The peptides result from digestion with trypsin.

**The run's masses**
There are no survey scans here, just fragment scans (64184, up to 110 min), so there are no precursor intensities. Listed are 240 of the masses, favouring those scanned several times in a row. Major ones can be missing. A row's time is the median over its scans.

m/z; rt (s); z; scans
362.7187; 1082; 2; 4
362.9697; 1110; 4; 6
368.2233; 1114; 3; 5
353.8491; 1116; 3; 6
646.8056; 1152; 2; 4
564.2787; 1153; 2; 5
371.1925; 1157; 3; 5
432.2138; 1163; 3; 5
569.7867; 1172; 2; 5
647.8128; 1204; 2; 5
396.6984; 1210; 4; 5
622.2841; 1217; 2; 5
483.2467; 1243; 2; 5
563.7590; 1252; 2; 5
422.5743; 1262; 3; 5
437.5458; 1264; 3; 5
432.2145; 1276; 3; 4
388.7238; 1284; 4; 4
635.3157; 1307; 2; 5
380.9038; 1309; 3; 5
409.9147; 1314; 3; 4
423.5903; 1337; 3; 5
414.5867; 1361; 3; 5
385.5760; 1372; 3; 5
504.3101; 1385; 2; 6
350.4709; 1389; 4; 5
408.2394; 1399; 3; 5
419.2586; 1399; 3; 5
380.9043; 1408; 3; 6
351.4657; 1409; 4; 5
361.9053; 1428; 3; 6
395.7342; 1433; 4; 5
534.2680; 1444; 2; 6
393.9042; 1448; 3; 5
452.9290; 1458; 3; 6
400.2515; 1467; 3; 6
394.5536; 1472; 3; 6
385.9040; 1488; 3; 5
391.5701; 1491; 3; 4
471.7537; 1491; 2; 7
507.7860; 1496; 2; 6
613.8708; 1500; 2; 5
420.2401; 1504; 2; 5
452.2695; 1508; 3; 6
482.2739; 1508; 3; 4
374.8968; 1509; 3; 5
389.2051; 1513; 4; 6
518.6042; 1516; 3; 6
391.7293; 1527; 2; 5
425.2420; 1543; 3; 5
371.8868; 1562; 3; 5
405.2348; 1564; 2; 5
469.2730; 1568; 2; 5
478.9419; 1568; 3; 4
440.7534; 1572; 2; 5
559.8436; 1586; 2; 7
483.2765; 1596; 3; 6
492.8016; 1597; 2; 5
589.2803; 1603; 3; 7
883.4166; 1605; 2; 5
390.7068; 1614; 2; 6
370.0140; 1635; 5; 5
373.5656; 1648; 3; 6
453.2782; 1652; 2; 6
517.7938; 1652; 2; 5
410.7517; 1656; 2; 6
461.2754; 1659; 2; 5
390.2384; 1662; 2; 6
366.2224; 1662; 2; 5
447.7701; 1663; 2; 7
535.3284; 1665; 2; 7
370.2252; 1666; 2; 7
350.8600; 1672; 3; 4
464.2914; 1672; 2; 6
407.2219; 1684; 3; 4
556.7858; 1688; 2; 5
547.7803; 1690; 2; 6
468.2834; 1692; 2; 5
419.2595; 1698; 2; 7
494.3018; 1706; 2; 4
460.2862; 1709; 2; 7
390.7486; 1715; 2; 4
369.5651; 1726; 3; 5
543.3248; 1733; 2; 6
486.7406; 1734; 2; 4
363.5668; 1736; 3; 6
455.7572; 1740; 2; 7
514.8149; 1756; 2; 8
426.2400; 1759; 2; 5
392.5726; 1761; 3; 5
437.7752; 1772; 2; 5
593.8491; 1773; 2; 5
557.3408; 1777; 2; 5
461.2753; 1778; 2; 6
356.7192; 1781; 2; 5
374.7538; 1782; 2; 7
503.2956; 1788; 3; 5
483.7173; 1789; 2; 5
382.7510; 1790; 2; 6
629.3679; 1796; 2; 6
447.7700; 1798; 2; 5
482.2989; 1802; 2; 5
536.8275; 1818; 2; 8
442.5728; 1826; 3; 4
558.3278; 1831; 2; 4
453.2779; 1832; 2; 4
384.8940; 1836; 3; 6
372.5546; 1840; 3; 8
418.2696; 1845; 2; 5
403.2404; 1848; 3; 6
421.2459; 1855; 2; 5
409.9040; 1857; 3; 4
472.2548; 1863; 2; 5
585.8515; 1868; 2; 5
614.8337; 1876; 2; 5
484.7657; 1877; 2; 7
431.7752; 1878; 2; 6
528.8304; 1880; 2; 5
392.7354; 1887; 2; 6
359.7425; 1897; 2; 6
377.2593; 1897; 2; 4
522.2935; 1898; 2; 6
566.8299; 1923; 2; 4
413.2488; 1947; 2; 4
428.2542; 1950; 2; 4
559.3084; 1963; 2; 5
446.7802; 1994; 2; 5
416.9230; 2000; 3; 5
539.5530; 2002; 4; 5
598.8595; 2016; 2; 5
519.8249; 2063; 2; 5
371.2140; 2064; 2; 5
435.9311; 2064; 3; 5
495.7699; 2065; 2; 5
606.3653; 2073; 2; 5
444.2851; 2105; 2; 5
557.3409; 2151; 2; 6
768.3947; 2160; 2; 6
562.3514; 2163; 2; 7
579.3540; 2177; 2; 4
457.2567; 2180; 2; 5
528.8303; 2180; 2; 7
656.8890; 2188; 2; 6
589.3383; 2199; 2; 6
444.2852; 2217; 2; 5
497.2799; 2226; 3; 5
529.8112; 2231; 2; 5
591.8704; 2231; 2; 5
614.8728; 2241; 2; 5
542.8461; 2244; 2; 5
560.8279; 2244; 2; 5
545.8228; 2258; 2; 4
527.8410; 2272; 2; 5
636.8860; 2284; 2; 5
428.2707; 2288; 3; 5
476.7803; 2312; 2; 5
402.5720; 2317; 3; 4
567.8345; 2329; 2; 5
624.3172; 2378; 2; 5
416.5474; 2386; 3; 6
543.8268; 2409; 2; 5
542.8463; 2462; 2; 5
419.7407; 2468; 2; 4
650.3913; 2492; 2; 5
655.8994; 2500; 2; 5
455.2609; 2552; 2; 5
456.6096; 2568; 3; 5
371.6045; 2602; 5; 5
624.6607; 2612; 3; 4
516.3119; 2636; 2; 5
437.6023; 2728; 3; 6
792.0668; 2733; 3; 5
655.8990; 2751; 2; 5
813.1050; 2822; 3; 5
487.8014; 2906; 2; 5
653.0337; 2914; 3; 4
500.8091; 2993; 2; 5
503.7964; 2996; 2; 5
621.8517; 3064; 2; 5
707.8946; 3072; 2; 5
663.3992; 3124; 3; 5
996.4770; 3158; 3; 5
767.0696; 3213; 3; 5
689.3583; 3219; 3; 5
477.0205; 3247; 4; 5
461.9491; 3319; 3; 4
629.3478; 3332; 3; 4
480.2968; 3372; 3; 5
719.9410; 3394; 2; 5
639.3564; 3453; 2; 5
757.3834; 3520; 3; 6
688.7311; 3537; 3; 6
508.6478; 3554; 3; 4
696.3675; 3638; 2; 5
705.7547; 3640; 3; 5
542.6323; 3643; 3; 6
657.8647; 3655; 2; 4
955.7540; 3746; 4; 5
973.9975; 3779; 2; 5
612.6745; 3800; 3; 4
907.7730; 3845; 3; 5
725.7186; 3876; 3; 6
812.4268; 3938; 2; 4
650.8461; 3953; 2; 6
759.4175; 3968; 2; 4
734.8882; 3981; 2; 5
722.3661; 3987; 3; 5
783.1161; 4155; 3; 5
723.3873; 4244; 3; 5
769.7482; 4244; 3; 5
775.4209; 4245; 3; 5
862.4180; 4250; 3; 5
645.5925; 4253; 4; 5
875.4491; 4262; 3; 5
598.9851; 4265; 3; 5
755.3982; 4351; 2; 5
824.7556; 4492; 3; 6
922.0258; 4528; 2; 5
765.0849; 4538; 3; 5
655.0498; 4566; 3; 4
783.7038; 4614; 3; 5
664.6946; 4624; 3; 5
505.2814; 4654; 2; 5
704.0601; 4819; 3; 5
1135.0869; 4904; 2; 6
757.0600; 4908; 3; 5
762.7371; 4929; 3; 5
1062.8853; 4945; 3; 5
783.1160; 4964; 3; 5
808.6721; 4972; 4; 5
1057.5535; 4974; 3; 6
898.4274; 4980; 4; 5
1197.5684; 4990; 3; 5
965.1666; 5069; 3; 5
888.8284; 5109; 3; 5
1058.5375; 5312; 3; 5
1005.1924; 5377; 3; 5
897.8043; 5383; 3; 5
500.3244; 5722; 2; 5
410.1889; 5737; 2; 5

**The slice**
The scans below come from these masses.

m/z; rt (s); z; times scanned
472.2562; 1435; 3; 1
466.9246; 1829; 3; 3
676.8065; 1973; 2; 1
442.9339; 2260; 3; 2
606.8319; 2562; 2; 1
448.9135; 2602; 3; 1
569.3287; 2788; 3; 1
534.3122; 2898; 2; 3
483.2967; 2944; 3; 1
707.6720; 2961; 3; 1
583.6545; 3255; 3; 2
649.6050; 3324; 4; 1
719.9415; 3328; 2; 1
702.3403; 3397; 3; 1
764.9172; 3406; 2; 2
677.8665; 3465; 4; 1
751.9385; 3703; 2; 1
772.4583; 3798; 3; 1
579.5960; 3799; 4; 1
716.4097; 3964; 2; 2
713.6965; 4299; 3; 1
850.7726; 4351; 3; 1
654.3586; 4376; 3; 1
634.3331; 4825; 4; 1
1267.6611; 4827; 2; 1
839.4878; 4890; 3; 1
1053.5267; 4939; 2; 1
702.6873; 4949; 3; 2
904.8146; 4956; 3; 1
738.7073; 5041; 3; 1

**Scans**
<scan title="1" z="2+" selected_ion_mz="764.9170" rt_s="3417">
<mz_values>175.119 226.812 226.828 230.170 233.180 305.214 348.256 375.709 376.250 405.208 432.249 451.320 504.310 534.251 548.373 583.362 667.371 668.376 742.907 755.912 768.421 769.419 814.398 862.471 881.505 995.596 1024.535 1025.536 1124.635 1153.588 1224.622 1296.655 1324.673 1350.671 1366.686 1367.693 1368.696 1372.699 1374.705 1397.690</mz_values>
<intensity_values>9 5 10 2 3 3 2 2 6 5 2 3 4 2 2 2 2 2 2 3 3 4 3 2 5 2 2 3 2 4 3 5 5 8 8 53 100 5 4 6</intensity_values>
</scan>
Suggested sequence: (+304.21)-AQYTLIETER isolated at M+1 (high, 90%)
Matched peaks:
y1+ 175.119
tag ion 305.214
a1+ 348.256
b1+ 376.250
y3+ 405.208
b2+ 504.310
y4+ 534.251
b3+ 667.371
b3+ 13C 668.376
precursor-NH3++ 755.912
b4+ 768.421
b4+ 13C 769.419
b5+ 881.505
y8+ 1024.535
y8+ 13C 1025.536

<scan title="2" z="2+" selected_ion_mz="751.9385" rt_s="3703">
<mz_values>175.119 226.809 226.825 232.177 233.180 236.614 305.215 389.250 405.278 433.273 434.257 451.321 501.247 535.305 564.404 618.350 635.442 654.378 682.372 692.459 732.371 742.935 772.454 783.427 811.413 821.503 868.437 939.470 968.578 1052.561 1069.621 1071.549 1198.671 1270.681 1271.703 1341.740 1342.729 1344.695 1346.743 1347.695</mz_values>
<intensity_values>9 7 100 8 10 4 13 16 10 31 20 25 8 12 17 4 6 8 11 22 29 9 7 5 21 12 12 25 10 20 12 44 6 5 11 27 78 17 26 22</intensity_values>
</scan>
Suggested sequence: (+304.21)-ETFEGALK(+304.21) (very high, 99%)
Matched peaks:
tag ion 305.215
b1+ 434.257
y1+ 451.321
b2+ 535.305
y2+ 564.404
y3+ 635.442
a3+ 654.378
b3+ 682.372
y4+ 692.459
precursor-H2O++ 742.935
b4+ 811.413
y5+ 821.503
b5+ 868.437
b6+ 939.470
y6+ 968.578
b7+ 1052.561
y7+ 1069.621
Another precursor seems to contribute: (+304.21)-QPLEPMDITR (2+), giving y1+ 175.119, y3+ 389.250, y6+ 732.371, b4+ 772.454, y9+ 1071.549

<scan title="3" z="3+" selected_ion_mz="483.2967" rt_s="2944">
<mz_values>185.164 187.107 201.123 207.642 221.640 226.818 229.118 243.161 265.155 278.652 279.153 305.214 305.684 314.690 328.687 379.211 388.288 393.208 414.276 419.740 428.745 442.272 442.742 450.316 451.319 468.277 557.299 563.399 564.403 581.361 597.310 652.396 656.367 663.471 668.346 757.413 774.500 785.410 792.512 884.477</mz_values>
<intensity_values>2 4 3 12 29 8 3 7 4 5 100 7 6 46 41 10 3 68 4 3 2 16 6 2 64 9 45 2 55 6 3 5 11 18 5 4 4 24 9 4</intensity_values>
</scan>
Suggested sequence: (+304.21)-HDVEVLK(+304.21) (very high, 99%)
Matched peaks:
VE-CO internal 201.123
b1++ 221.640
VE internal 229.118
b2++ 279.153
tag ion 305.214
b3++ 328.687
b4++ 393.208
a1+ 414.276
b1+ 442.272
b5++ 442.742
y1+ 451.319
b2+ 557.299
y2+ 564.403
b3+ 656.367
y3+ 663.471
a4+ 757.413
y4-H2O+ 774.500
b4+ 785.410
y4+ 792.512
b5+ 884.477

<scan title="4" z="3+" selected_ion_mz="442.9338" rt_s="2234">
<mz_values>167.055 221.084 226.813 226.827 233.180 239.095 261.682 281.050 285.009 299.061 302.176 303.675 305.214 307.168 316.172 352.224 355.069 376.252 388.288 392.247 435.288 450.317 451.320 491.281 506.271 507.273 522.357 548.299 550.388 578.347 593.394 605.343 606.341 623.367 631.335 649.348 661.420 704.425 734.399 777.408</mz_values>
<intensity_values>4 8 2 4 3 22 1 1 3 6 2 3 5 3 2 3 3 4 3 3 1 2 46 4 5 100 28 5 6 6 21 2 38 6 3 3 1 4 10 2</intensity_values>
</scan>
Suggested sequence: (+304.21)-SDVQAAK(+304.21) (very high, 99%)
Matched peaks:
y2++ 261.682
tag ion 305.214
b1+ 392.247
y1+ 451.320
b2+ 507.273
y2+ 522.357
a3+ 578.347
y3+ 593.394
b3+ 606.341
y4-NH3+ 704.425
b4+ 734.399

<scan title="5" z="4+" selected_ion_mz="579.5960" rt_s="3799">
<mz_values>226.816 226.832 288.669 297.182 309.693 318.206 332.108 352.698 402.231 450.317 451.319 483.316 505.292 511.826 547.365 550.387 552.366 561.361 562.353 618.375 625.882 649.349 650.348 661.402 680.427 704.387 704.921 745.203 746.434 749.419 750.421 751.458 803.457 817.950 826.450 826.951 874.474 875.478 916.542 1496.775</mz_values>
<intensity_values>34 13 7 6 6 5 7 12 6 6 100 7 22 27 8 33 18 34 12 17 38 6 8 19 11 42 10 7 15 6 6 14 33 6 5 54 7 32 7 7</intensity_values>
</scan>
Suggested sequence: (+304.21)-VK(+304.21)EGVEASEDLVK(+304.21) (very high, 99%)
Matched peaks:
SED internal 332.108
y1+ 451.319
b3++ 483.316
b4++ 511.826
y2+ 550.387
b5++ 561.361
K(+304.21)E internal 562.353
b6++ 625.882
b7++ 661.402
b8++ 704.921
b10-H2O++ 817.950
b10++ 826.951

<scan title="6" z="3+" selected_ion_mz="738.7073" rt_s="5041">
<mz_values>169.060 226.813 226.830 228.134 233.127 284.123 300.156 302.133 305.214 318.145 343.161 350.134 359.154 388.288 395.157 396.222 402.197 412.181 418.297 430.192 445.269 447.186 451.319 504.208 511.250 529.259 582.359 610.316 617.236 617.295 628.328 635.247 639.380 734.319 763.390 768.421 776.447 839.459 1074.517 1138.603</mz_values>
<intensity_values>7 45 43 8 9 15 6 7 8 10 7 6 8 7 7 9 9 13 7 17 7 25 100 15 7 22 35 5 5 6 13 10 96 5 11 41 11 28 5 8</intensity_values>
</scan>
Suggested sequence: DSVGAVVMGPYADLAEGMK(+304.21) (very high, 99%)
Matched peaks:
VGA internal 228.134
b3-H2O+ 284.123
ADL internal 300.156
b3+ 302.133
tag ion 305.214
GPY internal 318.145
YAD internal 350.134
b4+ 359.154
a5+ 402.197
b5-H2O+ 412.181
b5+ 430.192
PYAD internal 447.186
y1+ 451.319
b6-H2O+ 511.250
b6+ 529.259
y2+ 582.359
b7-H2O+ 610.316
b7+ 628.328
y3+ 639.380
y4+ 768.421
y5+ 839.459
y8+ 1138.603

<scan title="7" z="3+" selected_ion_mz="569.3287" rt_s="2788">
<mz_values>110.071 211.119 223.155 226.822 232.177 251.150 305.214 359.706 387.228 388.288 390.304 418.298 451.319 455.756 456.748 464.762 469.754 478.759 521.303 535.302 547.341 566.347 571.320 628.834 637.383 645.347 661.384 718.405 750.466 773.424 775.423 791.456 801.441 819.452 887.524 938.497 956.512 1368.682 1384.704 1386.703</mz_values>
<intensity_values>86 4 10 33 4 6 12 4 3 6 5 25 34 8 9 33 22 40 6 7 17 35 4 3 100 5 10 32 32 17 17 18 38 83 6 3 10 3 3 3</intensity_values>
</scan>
Suggested sequence: (+304.21)-IENGTHIADK(+304.21) (very high, 99%)
Matched peaks:
Imm-H 110.071
HI-CO internal 223.155
HI internal 251.150
tag ion 305.214
a1+ 390.304
b1+ 418.298
y1+ 451.319
b6-H2O++ 469.754
b6++ 478.759
b7++ 535.302
b2+ 547.341
y2+ 566.347
y8-H2O++ 571.320
y3+ 637.383
b3+ 661.384
b4+ 718.405
y4+ 750.466
a5+ 791.456
b5-H2O+ 801.441
b5+ 819.452
y5+ 887.524
b6-H2O+ 938.497
b6+ 956.512

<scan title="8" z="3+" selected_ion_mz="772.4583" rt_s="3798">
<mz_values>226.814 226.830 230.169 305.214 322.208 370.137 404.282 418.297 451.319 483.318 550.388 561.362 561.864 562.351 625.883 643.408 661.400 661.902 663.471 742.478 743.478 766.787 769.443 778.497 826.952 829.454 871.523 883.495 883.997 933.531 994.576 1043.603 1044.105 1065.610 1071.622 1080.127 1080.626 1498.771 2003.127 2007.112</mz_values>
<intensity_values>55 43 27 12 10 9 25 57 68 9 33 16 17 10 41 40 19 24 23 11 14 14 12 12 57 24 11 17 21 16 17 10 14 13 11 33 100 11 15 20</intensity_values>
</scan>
The same neutral mass as scan 5, in a different charge state and at about the same time. Shared peaks include scan 5's b3++, b5++, b6++, b7++, b10++, y1+ and y2+.
Suggested sequence: (+304.21)-VK(+304.21)EGVEASEDLVK(+304.21) (very high, 99%)
Matched peaks:
tag ion 305.214
b1+ 404.282
y1+ 451.319
b3++ 483.318
y2+ 550.388
b5++ 561.362
b5++ 13C 561.864
b6++ 625.883
b7++ 661.400
b7++ 13C 661.902
y3+ 663.471
precursor-NH3+++ 766.787
b9++ 769.443
y4+ 778.497
b10++ 826.952
b11++ 883.495
b11++ 13C 883.997
y6+ 994.576
y7+ 1065.610

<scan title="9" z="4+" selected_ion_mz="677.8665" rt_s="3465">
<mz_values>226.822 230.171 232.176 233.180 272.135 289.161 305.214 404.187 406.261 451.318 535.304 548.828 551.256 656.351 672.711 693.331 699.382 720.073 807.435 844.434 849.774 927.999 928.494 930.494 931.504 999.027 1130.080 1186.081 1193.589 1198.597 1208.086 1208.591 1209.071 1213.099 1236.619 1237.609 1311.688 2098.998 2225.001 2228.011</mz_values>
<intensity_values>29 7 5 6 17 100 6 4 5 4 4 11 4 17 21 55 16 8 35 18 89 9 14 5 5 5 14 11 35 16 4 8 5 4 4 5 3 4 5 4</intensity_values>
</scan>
Suggested sequence: (+304.21)-TEK(+304.21)EWDK(+304.21)ADAAFDNR (very high, 99%)
Matched peaks:
y2-NH3+ 272.135
y2+ 289.161
tag ion 305.214
y3+ 404.187
b1+ 406.261
b2+ 535.304
b4++ 548.828
y4+ 551.256
y9++ 656.351
b9+++ 672.711
y6+ 693.331
b6++ 699.382
b11+++ 720.073
b13+++ 807.435
y9+ 1311.688

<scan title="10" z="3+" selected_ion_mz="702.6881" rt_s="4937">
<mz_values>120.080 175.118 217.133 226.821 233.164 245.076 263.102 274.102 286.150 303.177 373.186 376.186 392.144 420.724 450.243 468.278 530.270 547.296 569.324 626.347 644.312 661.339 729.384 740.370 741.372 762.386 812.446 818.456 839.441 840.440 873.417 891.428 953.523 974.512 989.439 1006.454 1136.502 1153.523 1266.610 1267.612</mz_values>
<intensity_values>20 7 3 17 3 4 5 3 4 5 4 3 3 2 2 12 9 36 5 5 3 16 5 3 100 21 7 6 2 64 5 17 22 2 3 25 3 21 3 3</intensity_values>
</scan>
Suggested sequence: (+304.21)-YTGDVLFDETNPFQR (very high, 99%)
Matched peaks:
Imm-F 120.080
y1+ 175.118
DE internal 245.076
FD internal 263.102
TGD internal 274.102
y2-NH3+ 286.150
y2+ 303.177
y6-NH3++ 373.186
LFD internal 376.186
FDE internal 392.144
y3+ 450.243
b1+ 468.278
y4-NH3+ 530.270
y4+ 547.296
b2+ 569.324
b3+ 626.347
y5-NH3+ 644.312
y5+ 661.339
b4+ 741.372
y6+ 762.386
a5+ 812.446
b5+ 840.440
y7-H2O+ 873.417
y7+ 891.428
b6+ 953.523
y8+ 1006.454
y9-NH3+ 1136.502
y9+ 1153.523
y10+ 1266.610
y10+ 13C 1267.612

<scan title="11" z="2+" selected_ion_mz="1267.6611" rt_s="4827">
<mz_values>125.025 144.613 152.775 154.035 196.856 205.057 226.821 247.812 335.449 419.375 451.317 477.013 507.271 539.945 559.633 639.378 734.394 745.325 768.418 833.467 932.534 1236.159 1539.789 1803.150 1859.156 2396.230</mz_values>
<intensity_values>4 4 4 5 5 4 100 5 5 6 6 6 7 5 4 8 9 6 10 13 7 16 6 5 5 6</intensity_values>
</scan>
Relative to scan 6, the neutral mass is about 320.21 Da heavier. Recurring here: scan 6's y1+, y3+ and y4+.
Suggested sequence: (+304.21)-DSVGAVVM(+15.99)GPYADLAEGMK(+304.21) (high, 90%)
Matched peaks:
y1+ 451.317
b2+ 507.271
y3+ 639.378
b5+ 734.394
y4+ 768.418
b6+ 833.467
b7+ 932.534

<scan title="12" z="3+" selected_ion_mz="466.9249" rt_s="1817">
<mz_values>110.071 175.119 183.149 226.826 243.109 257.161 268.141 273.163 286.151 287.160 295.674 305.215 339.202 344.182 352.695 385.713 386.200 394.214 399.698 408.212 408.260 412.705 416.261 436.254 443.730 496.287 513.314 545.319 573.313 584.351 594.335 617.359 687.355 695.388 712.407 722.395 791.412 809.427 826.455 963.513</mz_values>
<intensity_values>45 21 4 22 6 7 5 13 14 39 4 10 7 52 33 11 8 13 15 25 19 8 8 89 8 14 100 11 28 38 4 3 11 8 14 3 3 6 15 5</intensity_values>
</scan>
Suggested sequence: (+304.21)-MHNQAPIQR (very high, 99%)
Matched peaks:
Imm-H 110.071
y1+ 175.119
NQ internal 243.109
y4++ 257.161
y2-NH3+ 286.151
b2++ 287.160
tag ion 305.215
PIQ internal 339.202
b3++ 344.182
b4-NH3++ 399.698
b4++ 408.212
a1+ 408.260
y3+ 416.261
b1+ 436.254
b5++ 443.730
y4-NH3+ 496.287
y4+ 513.314
a2+ 545.319
b2+ 573.313
y5+ 584.351
b3+ 687.355
y6-NH3+ 695.388
y6+ 712.407
y7-NH3+ 809.427
y7+ 826.455
y8+ 963.513

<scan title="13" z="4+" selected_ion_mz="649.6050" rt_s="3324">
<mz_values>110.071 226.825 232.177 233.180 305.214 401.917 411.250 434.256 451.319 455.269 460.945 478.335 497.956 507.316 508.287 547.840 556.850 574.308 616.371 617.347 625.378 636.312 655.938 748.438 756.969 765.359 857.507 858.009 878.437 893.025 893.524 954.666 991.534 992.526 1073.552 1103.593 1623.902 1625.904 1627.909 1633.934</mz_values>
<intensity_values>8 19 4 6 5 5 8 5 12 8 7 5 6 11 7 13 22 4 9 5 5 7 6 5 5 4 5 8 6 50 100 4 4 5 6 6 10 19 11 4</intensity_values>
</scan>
Suggested sequence: not identified
Part of the spectrum fits: (+304.21)-ESDELIAK(+304.21)K(+304.21) (3+), giving y1+ 451.319, b3+ 636.312, b4+ 765.359, b5+ 878.437, y3+ 954.666, b6+ 991.534

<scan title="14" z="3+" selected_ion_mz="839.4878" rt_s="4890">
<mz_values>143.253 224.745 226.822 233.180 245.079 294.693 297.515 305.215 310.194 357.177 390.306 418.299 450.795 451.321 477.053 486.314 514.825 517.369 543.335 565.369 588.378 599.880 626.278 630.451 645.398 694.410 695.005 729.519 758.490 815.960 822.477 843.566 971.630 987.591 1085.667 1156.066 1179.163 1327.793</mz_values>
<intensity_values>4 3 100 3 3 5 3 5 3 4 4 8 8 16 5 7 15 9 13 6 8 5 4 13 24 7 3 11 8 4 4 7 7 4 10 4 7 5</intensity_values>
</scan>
Suggested sequence: (+304.21)-IVIVGGGAGGLEMATQLGHK(+304.21) (very high, 99%)
Matched peaks:
y2++ 294.693
tag ion 305.215
GGLE internal 357.177
a1+ 390.306
b1+ 418.299
y1+ 451.321
b2+ 517.369
y2+ 588.378
b3+ 630.451
y3+ 645.398
b4+ 729.519
y4+ 758.490
b6+ 843.566
b8+ 971.630
y6+ 987.591
b10+ 1085.667
b12+ 1327.793

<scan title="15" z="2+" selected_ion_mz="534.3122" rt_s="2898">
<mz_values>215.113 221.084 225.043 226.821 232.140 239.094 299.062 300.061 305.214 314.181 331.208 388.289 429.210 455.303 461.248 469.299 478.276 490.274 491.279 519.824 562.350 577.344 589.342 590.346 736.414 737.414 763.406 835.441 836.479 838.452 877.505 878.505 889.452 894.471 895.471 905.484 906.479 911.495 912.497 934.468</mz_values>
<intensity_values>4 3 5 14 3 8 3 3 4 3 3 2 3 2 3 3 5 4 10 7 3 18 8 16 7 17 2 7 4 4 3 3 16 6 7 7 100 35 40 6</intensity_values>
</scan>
Suggested sequence: (+304.21)-GEVFVGR (very high, 98%)
Matched peaks:
y2-NH3+ 215.113
y2+ 232.140
tag ion 305.214
y3-NH3+ 314.181
y3+ 331.208
y4-NH3+ 461.248
y4+ 478.276
b2+ 491.279
a3+ 562.350
y5+ 577.344
b3+ 590.346
b4+ 737.414
b5+ 836.479

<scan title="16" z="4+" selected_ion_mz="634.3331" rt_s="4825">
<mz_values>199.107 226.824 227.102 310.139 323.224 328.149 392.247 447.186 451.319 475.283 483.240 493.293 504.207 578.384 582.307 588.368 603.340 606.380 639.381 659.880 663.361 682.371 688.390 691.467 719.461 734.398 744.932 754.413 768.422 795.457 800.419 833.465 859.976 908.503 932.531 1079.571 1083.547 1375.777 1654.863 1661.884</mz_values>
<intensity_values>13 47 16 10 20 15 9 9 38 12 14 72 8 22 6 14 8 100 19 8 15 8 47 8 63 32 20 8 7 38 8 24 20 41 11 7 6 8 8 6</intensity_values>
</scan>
The same neutral mass as scan 11, in a different charge state and at about the same time. The peaks in common include that scan's b5+, b6+, b7+, y1+, y3+ and y4+.
Suggested sequence: (+304.21)-DSVGAVVM(+15.99)GPYADLAEGMK(+304.21) (high, 90%)
Matched peaks:
a1+ 392.247
y1+ 451.319
y3+ 639.381
b4+ 663.361
b5+ 734.398
y4+ 768.422
b6+ 833.465
b7+ 932.531
b8+ 1079.571

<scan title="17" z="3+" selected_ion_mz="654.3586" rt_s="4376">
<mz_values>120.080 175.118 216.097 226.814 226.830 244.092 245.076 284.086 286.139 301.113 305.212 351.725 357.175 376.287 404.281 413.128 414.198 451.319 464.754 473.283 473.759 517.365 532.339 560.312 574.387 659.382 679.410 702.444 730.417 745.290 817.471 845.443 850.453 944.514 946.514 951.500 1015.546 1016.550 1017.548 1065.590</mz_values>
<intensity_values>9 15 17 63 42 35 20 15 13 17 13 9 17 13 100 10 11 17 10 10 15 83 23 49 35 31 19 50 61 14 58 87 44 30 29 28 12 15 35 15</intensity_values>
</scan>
Suggested sequence: (+304.21)-VIGQN(+0.98)EAVDAVSNAIR (very high, 99%)
Matched peaks:
y1+ 175.118
QN(+0.98)-CO internal 216.097
QN(+0.98) internal 244.092
N(+0.98)E internal 245.076
AVD internal 286.139
GQN(+0.98) internal 301.113
tag ion 305.212
AVDA internal 357.175
a1+ 376.287
b1+ 404.281
IGQN(+0.98) internal 414.198
y4+ 473.283
b2+ 517.365
y5+ 560.312
b3+ 574.387
y6+ 659.382
b4+ 702.444
y7+ 730.417
b5+ 817.471
y8+ 845.443
y9+ 944.514
b6+ 946.514
y10+ 1015.546
y10+ 13C 1016.550
b7+ 1017.548

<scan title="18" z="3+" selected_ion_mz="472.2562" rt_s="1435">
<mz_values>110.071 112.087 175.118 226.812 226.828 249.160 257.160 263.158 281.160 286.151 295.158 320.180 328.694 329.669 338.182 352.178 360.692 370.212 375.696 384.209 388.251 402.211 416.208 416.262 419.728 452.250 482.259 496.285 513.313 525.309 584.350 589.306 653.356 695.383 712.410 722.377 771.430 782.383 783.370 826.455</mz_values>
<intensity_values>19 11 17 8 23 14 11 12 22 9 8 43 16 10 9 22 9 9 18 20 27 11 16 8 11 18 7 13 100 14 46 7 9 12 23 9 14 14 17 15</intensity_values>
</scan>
Against scan 12, this peptide measures about 15.99 Da heavier. Shared peaks include that scan's y1+, y3+, y4+, y4++, y5+, y6+ and y7+. Shifted by that mass, divided by the ion's charge: that scan's b1+ to 452.250, b2+ to 589.306, b2++ to 295.158, b3++ to 352.178, b4++ to 416.208.
Suggested sequence: (+304.21)-M(+15.99)HNQAPIQR (very high, 99%)
Matched peaks:
Imm-H 110.071
Imm-R-NH3 112.087
y1+ 175.118
y4++ 257.160
y2-NH3+ 286.151
b2++ 295.158
b3++ 352.178
b4++ 416.208
y3+ 416.262
b1+ 452.250
y8++ 482.259
y4-NH3+ 496.285
y4+ 513.313
b2-CH4SO+ 525.309
y5+ 584.350
b2+ 589.306
y6-NH3+ 695.383
y6+ 712.410
y7+ 826.455

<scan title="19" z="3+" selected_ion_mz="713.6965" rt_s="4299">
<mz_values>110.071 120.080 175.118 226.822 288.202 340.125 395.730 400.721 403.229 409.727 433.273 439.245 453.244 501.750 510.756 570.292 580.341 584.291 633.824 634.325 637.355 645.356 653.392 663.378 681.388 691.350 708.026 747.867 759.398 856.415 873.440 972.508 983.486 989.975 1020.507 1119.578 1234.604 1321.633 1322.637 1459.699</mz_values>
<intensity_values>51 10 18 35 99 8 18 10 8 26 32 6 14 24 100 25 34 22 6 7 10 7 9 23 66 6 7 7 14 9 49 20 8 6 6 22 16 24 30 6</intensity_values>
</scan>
Suggested sequence: (+304.21)-QFTHSDFVNNLEDLR (very high, 99%)
Matched peaks:
Imm-H 110.071
Imm-F 120.080
y1+ 175.118
y2+ 288.202
HSD internal 340.125
b4-H2O++ 400.721
y3+ 403.229
b4++ 409.727
b1+ 433.273
b5++ 453.244
b6-H2O++ 501.750
b6++ 510.756
b2+ 580.341
b7++ 584.291
b8++ 633.824
b8++ 13C 634.325
y5+ 645.356
a3+ 653.392
b3-H2O+ 663.378
b3+ 681.388
precursor-NH3+++ 708.026
b10++ 747.867
y6+ 759.398
y7-NH3+ 856.415
y7+ 873.440
y8+ 972.508
b6+ 1020.507
y9+ 1119.578
y10+ 1234.604
y11+ 1321.633
y11+ 13C 1322.637

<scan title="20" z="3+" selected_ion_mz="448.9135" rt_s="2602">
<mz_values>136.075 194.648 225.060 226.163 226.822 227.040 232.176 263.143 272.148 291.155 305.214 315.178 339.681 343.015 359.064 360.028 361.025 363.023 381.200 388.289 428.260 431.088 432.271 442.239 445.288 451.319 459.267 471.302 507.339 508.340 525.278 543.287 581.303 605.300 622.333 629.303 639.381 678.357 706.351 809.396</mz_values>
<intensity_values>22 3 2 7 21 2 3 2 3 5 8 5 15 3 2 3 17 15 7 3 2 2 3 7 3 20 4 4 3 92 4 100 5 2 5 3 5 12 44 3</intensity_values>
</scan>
Suggested sequence: TGRLDYMGK(+304.21) (very high, 99%)
Matched peaks:
Imm-Y 136.075
y1++ 226.163
b5-H2O++ 263.143
b5++ 272.148
tag ion 305.214
b3+ 315.178
b4+ 428.260
GRLD internal 442.239
y1+ 451.319
y2+ 508.340
b5-H2O+ 525.278
b5+ 543.287
y3+ 639.381
a6+ 678.357
b6+ 706.351

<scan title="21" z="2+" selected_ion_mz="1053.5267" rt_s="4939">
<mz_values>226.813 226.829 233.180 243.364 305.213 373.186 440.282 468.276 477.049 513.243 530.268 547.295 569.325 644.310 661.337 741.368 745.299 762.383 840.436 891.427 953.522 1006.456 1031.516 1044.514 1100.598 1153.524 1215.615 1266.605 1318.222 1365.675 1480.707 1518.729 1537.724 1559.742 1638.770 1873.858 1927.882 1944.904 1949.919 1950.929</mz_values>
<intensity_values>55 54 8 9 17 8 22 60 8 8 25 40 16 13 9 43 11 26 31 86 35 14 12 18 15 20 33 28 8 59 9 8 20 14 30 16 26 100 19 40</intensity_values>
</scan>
The same neutral mass as scan 10, in a different charge state and at about the same time. Shared peaks include that scan's b6+, y4+, y5+, y6+, y7+, y8+, y9+ and y10+.
Suggested sequence: (+304.21)-YTGDVLFDETNPFQR (very high, 99%)
Matched peaks:
tag ion 305.213
PFQ internal 373.186
a1+ 440.282
b1+ 468.276
y4-NH3+ 530.268
y4+ 547.295
b2+ 569.325
y5-NH3+ 644.310
y5+ 661.337
b4+ 741.368
y6+ 762.383
b5+ 840.436
y7+ 891.427
b6+ 953.522
y8+ 1006.456
precursor-H2O++ 1044.514
b7+ 1100.598
y9+ 1153.524
b8+ 1215.615
y10+ 1266.605
y11+ 1365.675
y12+ 1480.707
y13+ 1537.724
b11+ 1559.742
y14+ 1638.770

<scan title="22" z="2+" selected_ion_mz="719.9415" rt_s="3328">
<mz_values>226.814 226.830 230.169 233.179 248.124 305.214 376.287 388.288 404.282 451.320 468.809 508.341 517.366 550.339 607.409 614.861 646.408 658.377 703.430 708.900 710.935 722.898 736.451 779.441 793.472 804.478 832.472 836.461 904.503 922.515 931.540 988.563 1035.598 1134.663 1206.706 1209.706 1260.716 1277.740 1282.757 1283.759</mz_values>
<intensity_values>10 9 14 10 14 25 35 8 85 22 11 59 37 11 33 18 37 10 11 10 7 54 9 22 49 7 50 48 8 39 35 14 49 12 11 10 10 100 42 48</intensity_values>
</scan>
Suggested sequence: (+304.21)-VIEGEVGK(+304.21) (very high, 99%)
Matched peaks:
tag ion 305.214
a1+ 376.287
b1+ 404.282
y1+ 451.320
y2+ 508.341
b2+ 517.366
y3+ 607.409
b3+ 646.408
b4+ 703.430
precursor-H2O++ 710.935
y4+ 736.451
y5+ 793.472
a5+ 804.478
b5+ 832.472
y6-H2O+ 904.503
y6+ 922.515
b6+ 931.540
b7+ 988.563
y7+ 1035.598

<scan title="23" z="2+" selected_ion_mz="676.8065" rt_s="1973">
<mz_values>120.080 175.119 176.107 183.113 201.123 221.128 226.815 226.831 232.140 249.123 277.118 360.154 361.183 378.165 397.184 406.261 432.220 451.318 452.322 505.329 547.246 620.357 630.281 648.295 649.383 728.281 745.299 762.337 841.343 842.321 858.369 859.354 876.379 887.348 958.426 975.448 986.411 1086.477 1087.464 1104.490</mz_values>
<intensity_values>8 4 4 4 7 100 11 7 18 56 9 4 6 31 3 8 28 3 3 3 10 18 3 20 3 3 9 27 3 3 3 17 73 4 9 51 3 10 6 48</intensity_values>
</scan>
Suggested sequence: TFEVNNTDAEGR (very high, 99%)
Matched peaks:
Imm-F 120.080
y1+ 175.119
a2+ 221.128
y2+ 232.140
b2+ 249.123
FE internal 277.118
b3-H2O+ 360.154
y3+ 361.183
b3+ 378.165
y4+ 432.220
y5+ 547.246
y6-H2O+ 630.281
y6+ 648.295
y7+ 762.337
y8-H2O+ 858.369
y8-NH3+ 859.354
y8+ 876.379
y9-NH3+ 958.426
y9+ 975.448
y10-H2O+ 1086.477
y10-NH3+ 1087.464
y10+ 1104.490

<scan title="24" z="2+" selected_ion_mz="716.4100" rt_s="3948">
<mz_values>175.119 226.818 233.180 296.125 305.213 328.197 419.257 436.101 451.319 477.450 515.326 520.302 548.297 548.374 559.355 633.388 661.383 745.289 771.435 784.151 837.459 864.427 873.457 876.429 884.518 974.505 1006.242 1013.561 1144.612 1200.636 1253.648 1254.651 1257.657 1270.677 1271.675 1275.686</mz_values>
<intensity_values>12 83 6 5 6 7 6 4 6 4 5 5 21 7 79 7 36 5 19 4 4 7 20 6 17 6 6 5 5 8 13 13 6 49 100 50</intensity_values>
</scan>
Suggested sequence: (+304.21)-NELPDTLGLR (very high, 99%)
Matched peaks:
y1+ 175.119
tag ion 305.213
y3-NH3+ 328.197
b1+ 419.257
a2+ 520.302
b2+ 548.297
y5+ 559.355
a3+ 633.388
b3+ 661.383
y7+ 771.435
b5+ 873.457
y8+ 884.518
b6+ 974.505
y9+ 1013.561
b8+ 1144.612

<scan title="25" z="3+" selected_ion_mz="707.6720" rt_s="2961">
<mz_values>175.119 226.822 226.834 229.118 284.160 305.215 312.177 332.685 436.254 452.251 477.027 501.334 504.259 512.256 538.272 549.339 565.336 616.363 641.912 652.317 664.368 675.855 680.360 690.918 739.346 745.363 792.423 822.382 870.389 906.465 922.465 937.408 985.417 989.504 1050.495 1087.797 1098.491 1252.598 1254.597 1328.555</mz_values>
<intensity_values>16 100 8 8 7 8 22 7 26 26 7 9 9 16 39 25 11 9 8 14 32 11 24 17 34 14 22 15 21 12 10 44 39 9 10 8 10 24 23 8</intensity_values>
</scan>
Suggested sequence: (+304.21)-M(+15.99)IDQNTLDMSNPEHR (moderate, 75%); (+304.21)-MIDQNTLDM(+15.99)SNPEHR (very low, 25%)
The fragments leave the site open.
Matched peaks (first sequence):
y1+ 175.119
tag ion 305.215
y2+ 312.177
b1+ 452.251
b2-CH4SO+ 501.334
y4+ 538.272
b2+ 565.336
b3-CH4SO+ 616.363
y5+ 652.317
b3+ 680.360
y6+ 739.346
y7+ 870.389
b5+ 922.465
y8+ 985.417
y9+ 1098.491

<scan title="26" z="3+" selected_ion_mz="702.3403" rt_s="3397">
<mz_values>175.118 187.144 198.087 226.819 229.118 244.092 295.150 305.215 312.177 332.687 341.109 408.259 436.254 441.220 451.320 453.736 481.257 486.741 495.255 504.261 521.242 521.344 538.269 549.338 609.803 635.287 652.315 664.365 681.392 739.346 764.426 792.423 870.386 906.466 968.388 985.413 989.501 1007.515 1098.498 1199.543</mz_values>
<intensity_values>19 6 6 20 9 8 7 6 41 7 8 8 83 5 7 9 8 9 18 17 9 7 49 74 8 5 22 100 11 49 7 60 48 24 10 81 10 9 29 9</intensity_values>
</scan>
Suggested sequence: (+304.21)-MIDQNTLDMSNPEHR (very high, 99%)
Matched peaks:
y1+ 175.118
ID internal 229.118
DQ internal 244.092
y2-NH3+ 295.150
tag ion 305.215
y2+ 312.177
a1+ 408.259
b1+ 436.254
y3+ 441.220
y4-NH3+ 521.242
a2+ 521.344
y4+ 538.269
b2+ 549.338
y5-NH3+ 635.287
y5+ 652.315
b3+ 664.365
y6+ 739.346
a4+ 764.426
b4+ 792.423
y7+ 870.386
b5+ 906.466
y8-NH3+ 968.388
y8+ 985.413
b6-H2O+ 989.501
b6+ 1007.515
y9+ 1098.498
y10+ 1199.543

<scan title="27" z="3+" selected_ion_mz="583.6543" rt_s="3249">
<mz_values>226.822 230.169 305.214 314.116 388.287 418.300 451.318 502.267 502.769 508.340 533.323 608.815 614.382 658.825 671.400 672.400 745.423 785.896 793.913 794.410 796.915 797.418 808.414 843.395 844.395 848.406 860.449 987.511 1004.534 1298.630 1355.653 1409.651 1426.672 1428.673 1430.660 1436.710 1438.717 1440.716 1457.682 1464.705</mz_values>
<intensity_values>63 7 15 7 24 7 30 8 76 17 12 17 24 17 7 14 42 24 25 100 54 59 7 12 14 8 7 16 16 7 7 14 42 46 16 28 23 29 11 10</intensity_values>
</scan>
Suggested sequence: (+304.21)-LDRAEDMYK(+304.21) (very high, 99%)
Matched peaks:
tag ion 305.214
b1+ 418.300
y1+ 451.318
b6++ 502.769
b2+ 533.323
y7++ 608.815
y2+ 614.382
b3-NH3+ 672.400
y3+ 745.423
y4+ 860.449
b6-NH3+ 987.511
b6+ 1004.534
b8+ 1298.630

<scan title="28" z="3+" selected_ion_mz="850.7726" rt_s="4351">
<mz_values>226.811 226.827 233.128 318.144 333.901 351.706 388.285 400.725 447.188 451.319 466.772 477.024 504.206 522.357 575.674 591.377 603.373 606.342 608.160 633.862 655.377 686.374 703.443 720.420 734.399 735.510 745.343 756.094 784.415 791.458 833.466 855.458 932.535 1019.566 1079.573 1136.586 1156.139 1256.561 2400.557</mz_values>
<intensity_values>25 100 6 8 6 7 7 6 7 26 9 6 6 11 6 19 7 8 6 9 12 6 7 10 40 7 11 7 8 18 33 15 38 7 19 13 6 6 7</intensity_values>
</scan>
Against scan 11, the neutral mass is about 15.99 Da heavier. The peaks in common include that scan's b5+, b6+, b7+ and y1+. Shifted by that mass: scan 11's y3+ to 655.377, y4+ to 784.415.
Suggested sequence: (+304.21)-DSVGAVVM(+15.99)GPYADLAEGM(+15.99)K(+304.21) (very high, 99%)
Matched peaks:
GPY internal 318.144
PYAD internal 447.188
y1+ 451.319
y3-CH4SO+ 591.377
b3+ 606.342
y3+ 655.377
y4-CH4SO+ 720.420
b5+ 734.399
y4+ 784.415
y5-CH4SO+ 791.458
b6+ 833.466
y5+ 855.458
b7+ 932.535
y7-CH4SO+ 1019.566
b8+ 1079.573
b9+ 1136.586

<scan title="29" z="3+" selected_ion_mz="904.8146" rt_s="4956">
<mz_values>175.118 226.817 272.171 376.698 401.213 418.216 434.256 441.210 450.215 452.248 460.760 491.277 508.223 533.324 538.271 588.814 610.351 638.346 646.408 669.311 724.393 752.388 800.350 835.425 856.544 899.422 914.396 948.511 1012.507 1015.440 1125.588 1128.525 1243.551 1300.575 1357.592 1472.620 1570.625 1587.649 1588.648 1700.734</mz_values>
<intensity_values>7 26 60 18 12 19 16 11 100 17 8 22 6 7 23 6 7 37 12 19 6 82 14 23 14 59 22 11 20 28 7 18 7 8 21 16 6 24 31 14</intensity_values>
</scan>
Suggested sequence: (+304.21)-VEIPLPGTGLGSEEDEQAQLVAR (low, 60%)
Matched peaks:
y1+ 175.118
b2+ 533.324
b3+ 646.408
b5+ 856.544
y9-NH3+ 1012.507
Another precursor seems to contribute: (+304.21)-EGFNM(+15.99)ILDDGGDLTNMMHEPR (3+), giving y2+ 272.171, y3+ 401.213, b2+ 491.277, y4+ 538.271, b3+ 638.346, y5+ 669.311, b4+ 752.388, y6+ 800.350, b5+ 899.422, y7+ 914.396, y8+ 1015.440, b7+ 1125.588, y9+ 1128.525, y10+ 1243.551, y11+ 1300.575, y12+ 1357.592, y13+ 1472.620, y14+ 1587.649, y15+ 1700.734

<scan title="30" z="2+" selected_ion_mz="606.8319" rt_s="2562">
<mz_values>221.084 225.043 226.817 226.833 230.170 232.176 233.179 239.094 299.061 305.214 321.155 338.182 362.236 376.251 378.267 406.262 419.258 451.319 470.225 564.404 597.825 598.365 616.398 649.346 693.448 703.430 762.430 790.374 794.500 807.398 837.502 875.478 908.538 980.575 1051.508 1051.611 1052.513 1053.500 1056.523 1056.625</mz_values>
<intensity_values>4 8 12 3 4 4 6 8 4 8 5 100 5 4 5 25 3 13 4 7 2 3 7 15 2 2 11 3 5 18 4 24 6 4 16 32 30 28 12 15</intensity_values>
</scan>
Suggested sequence: (+304.21)-TPISGDYR (high, 95%)
Matched peaks:
tag ion 305.214
y2-NH3+ 321.155
y2+ 338.182
a1+ 378.267
b1+ 406.262
PISGD internal 470.225
precursor-H2O++ 597.825
b3+ 616.398
b4+ 703.430
y7-NH3+ 790.374
y7+ 807.398
b6+ 875.478

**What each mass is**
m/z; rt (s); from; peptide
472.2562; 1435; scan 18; (+304.21)-M(+15.99)HNQAPIQR
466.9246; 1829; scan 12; (+304.21)-MHNQAPIQR
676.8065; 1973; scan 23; TFEVNNTDAEGR
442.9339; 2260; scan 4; (+304.21)-SDVQAAK(+304.21)
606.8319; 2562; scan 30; (+304.21)-TPISGDYR
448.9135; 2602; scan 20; TGRLDYMGK(+304.21)
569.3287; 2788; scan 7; (+304.21)-IENGTHIADK(+304.21)
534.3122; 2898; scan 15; (+304.21)-GEVFVGR
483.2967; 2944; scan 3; (+304.21)-HDVEVLK(+304.21)
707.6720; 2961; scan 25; (+304.21)-M(+15.99)IDQNTLDMSNPEHR (site uncertain)
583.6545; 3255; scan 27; (+304.21)-LDRAEDMYK(+304.21)
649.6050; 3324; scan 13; unassigned
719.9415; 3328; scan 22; (+304.21)-VIEGEVGK(+304.21)
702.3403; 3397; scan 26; (+304.21)-MIDQNTLDMSNPEHR
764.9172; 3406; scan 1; (+304.21)-AQYTLIETER isolated at M+1
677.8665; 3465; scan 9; (+304.21)-TEK(+304.21)EWDK(+304.21)ADAAFDNR
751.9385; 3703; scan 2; (+304.21)-ETFEGALK(+304.21)
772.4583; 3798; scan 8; (+304.21)-VK(+304.21)EGVEASEDLVK(+304.21)
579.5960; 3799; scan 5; (+304.21)-VK(+304.21)EGVEASEDLVK(+304.21)
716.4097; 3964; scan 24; (+304.21)-NELPDTLGLR
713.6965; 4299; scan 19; (+304.21)-QFTHSDFVNNLEDLR
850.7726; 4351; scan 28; (+304.21)-DSVGAVVM(+15.99)GPYADLAEGM(+15.99)K(+304.21)
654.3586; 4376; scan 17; (+304.21)-VIGQN(+0.98)EAVDAVSNAIR
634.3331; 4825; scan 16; (+304.21)-DSVGAVVM(+15.99)GPYADLAEGMK(+304.21)
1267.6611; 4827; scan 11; (+304.21)-DSVGAVVM(+15.99)GPYADLAEGMK(+304.21)
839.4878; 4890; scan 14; (+304.21)-IVIVGGGAGGLEMATQLGHK(+304.21)
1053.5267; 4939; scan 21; (+304.21)-YTGDVLFDETNPFQR
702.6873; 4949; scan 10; (+304.21)-YTGDVLFDETNPFQR
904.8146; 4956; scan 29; (+304.21)-VEIPLPGTGLGSEEDEQAQLVAR (uncertain)
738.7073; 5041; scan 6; DSVGAVVMGPYADLAEGMK(+304.21)